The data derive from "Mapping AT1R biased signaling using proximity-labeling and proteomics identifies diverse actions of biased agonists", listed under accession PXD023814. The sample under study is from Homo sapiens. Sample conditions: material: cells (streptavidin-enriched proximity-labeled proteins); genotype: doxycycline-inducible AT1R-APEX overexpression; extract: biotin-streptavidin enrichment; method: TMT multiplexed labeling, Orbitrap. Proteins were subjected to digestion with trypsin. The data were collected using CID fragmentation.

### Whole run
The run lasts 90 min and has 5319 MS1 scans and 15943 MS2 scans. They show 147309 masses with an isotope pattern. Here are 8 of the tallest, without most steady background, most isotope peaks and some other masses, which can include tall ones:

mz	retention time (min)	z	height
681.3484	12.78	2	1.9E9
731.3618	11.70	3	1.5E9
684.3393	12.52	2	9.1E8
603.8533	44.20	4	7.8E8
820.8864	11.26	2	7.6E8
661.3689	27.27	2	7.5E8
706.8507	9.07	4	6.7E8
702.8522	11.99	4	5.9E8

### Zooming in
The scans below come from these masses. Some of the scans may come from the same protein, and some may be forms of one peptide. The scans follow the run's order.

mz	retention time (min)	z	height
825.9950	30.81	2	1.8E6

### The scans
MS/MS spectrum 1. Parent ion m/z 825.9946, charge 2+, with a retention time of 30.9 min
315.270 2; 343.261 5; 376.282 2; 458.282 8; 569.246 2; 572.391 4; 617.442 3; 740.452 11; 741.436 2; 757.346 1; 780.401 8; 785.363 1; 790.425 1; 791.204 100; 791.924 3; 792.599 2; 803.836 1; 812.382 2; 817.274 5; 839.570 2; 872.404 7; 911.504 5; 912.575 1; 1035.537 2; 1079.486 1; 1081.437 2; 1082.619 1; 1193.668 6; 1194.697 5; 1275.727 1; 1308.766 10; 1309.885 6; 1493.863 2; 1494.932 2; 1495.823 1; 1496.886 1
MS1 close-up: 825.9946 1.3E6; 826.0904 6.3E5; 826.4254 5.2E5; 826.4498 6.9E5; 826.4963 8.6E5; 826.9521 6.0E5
Matched peaks: 376.282 y1 +K(+229.16), 572.391 y3 +PV, 839.570 y6 +VPA, 1082.619 y8 +NE, 1308.766 y10 +PE, 343.261 b1 +(+229.16)-I, 911.504 b6, 1275.727 b10, 1193.668 y9-H2O, 1194.697 y9-NH3, 315.270 a1
Top hit: (+229.16)-IPENEVPAPVK(+229.16)
Confidence: 99%

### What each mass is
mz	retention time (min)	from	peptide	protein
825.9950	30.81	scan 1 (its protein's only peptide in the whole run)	(+229.16)-IPENEVPAPVK(+229.16)	ITSN1 (rests on one peptide)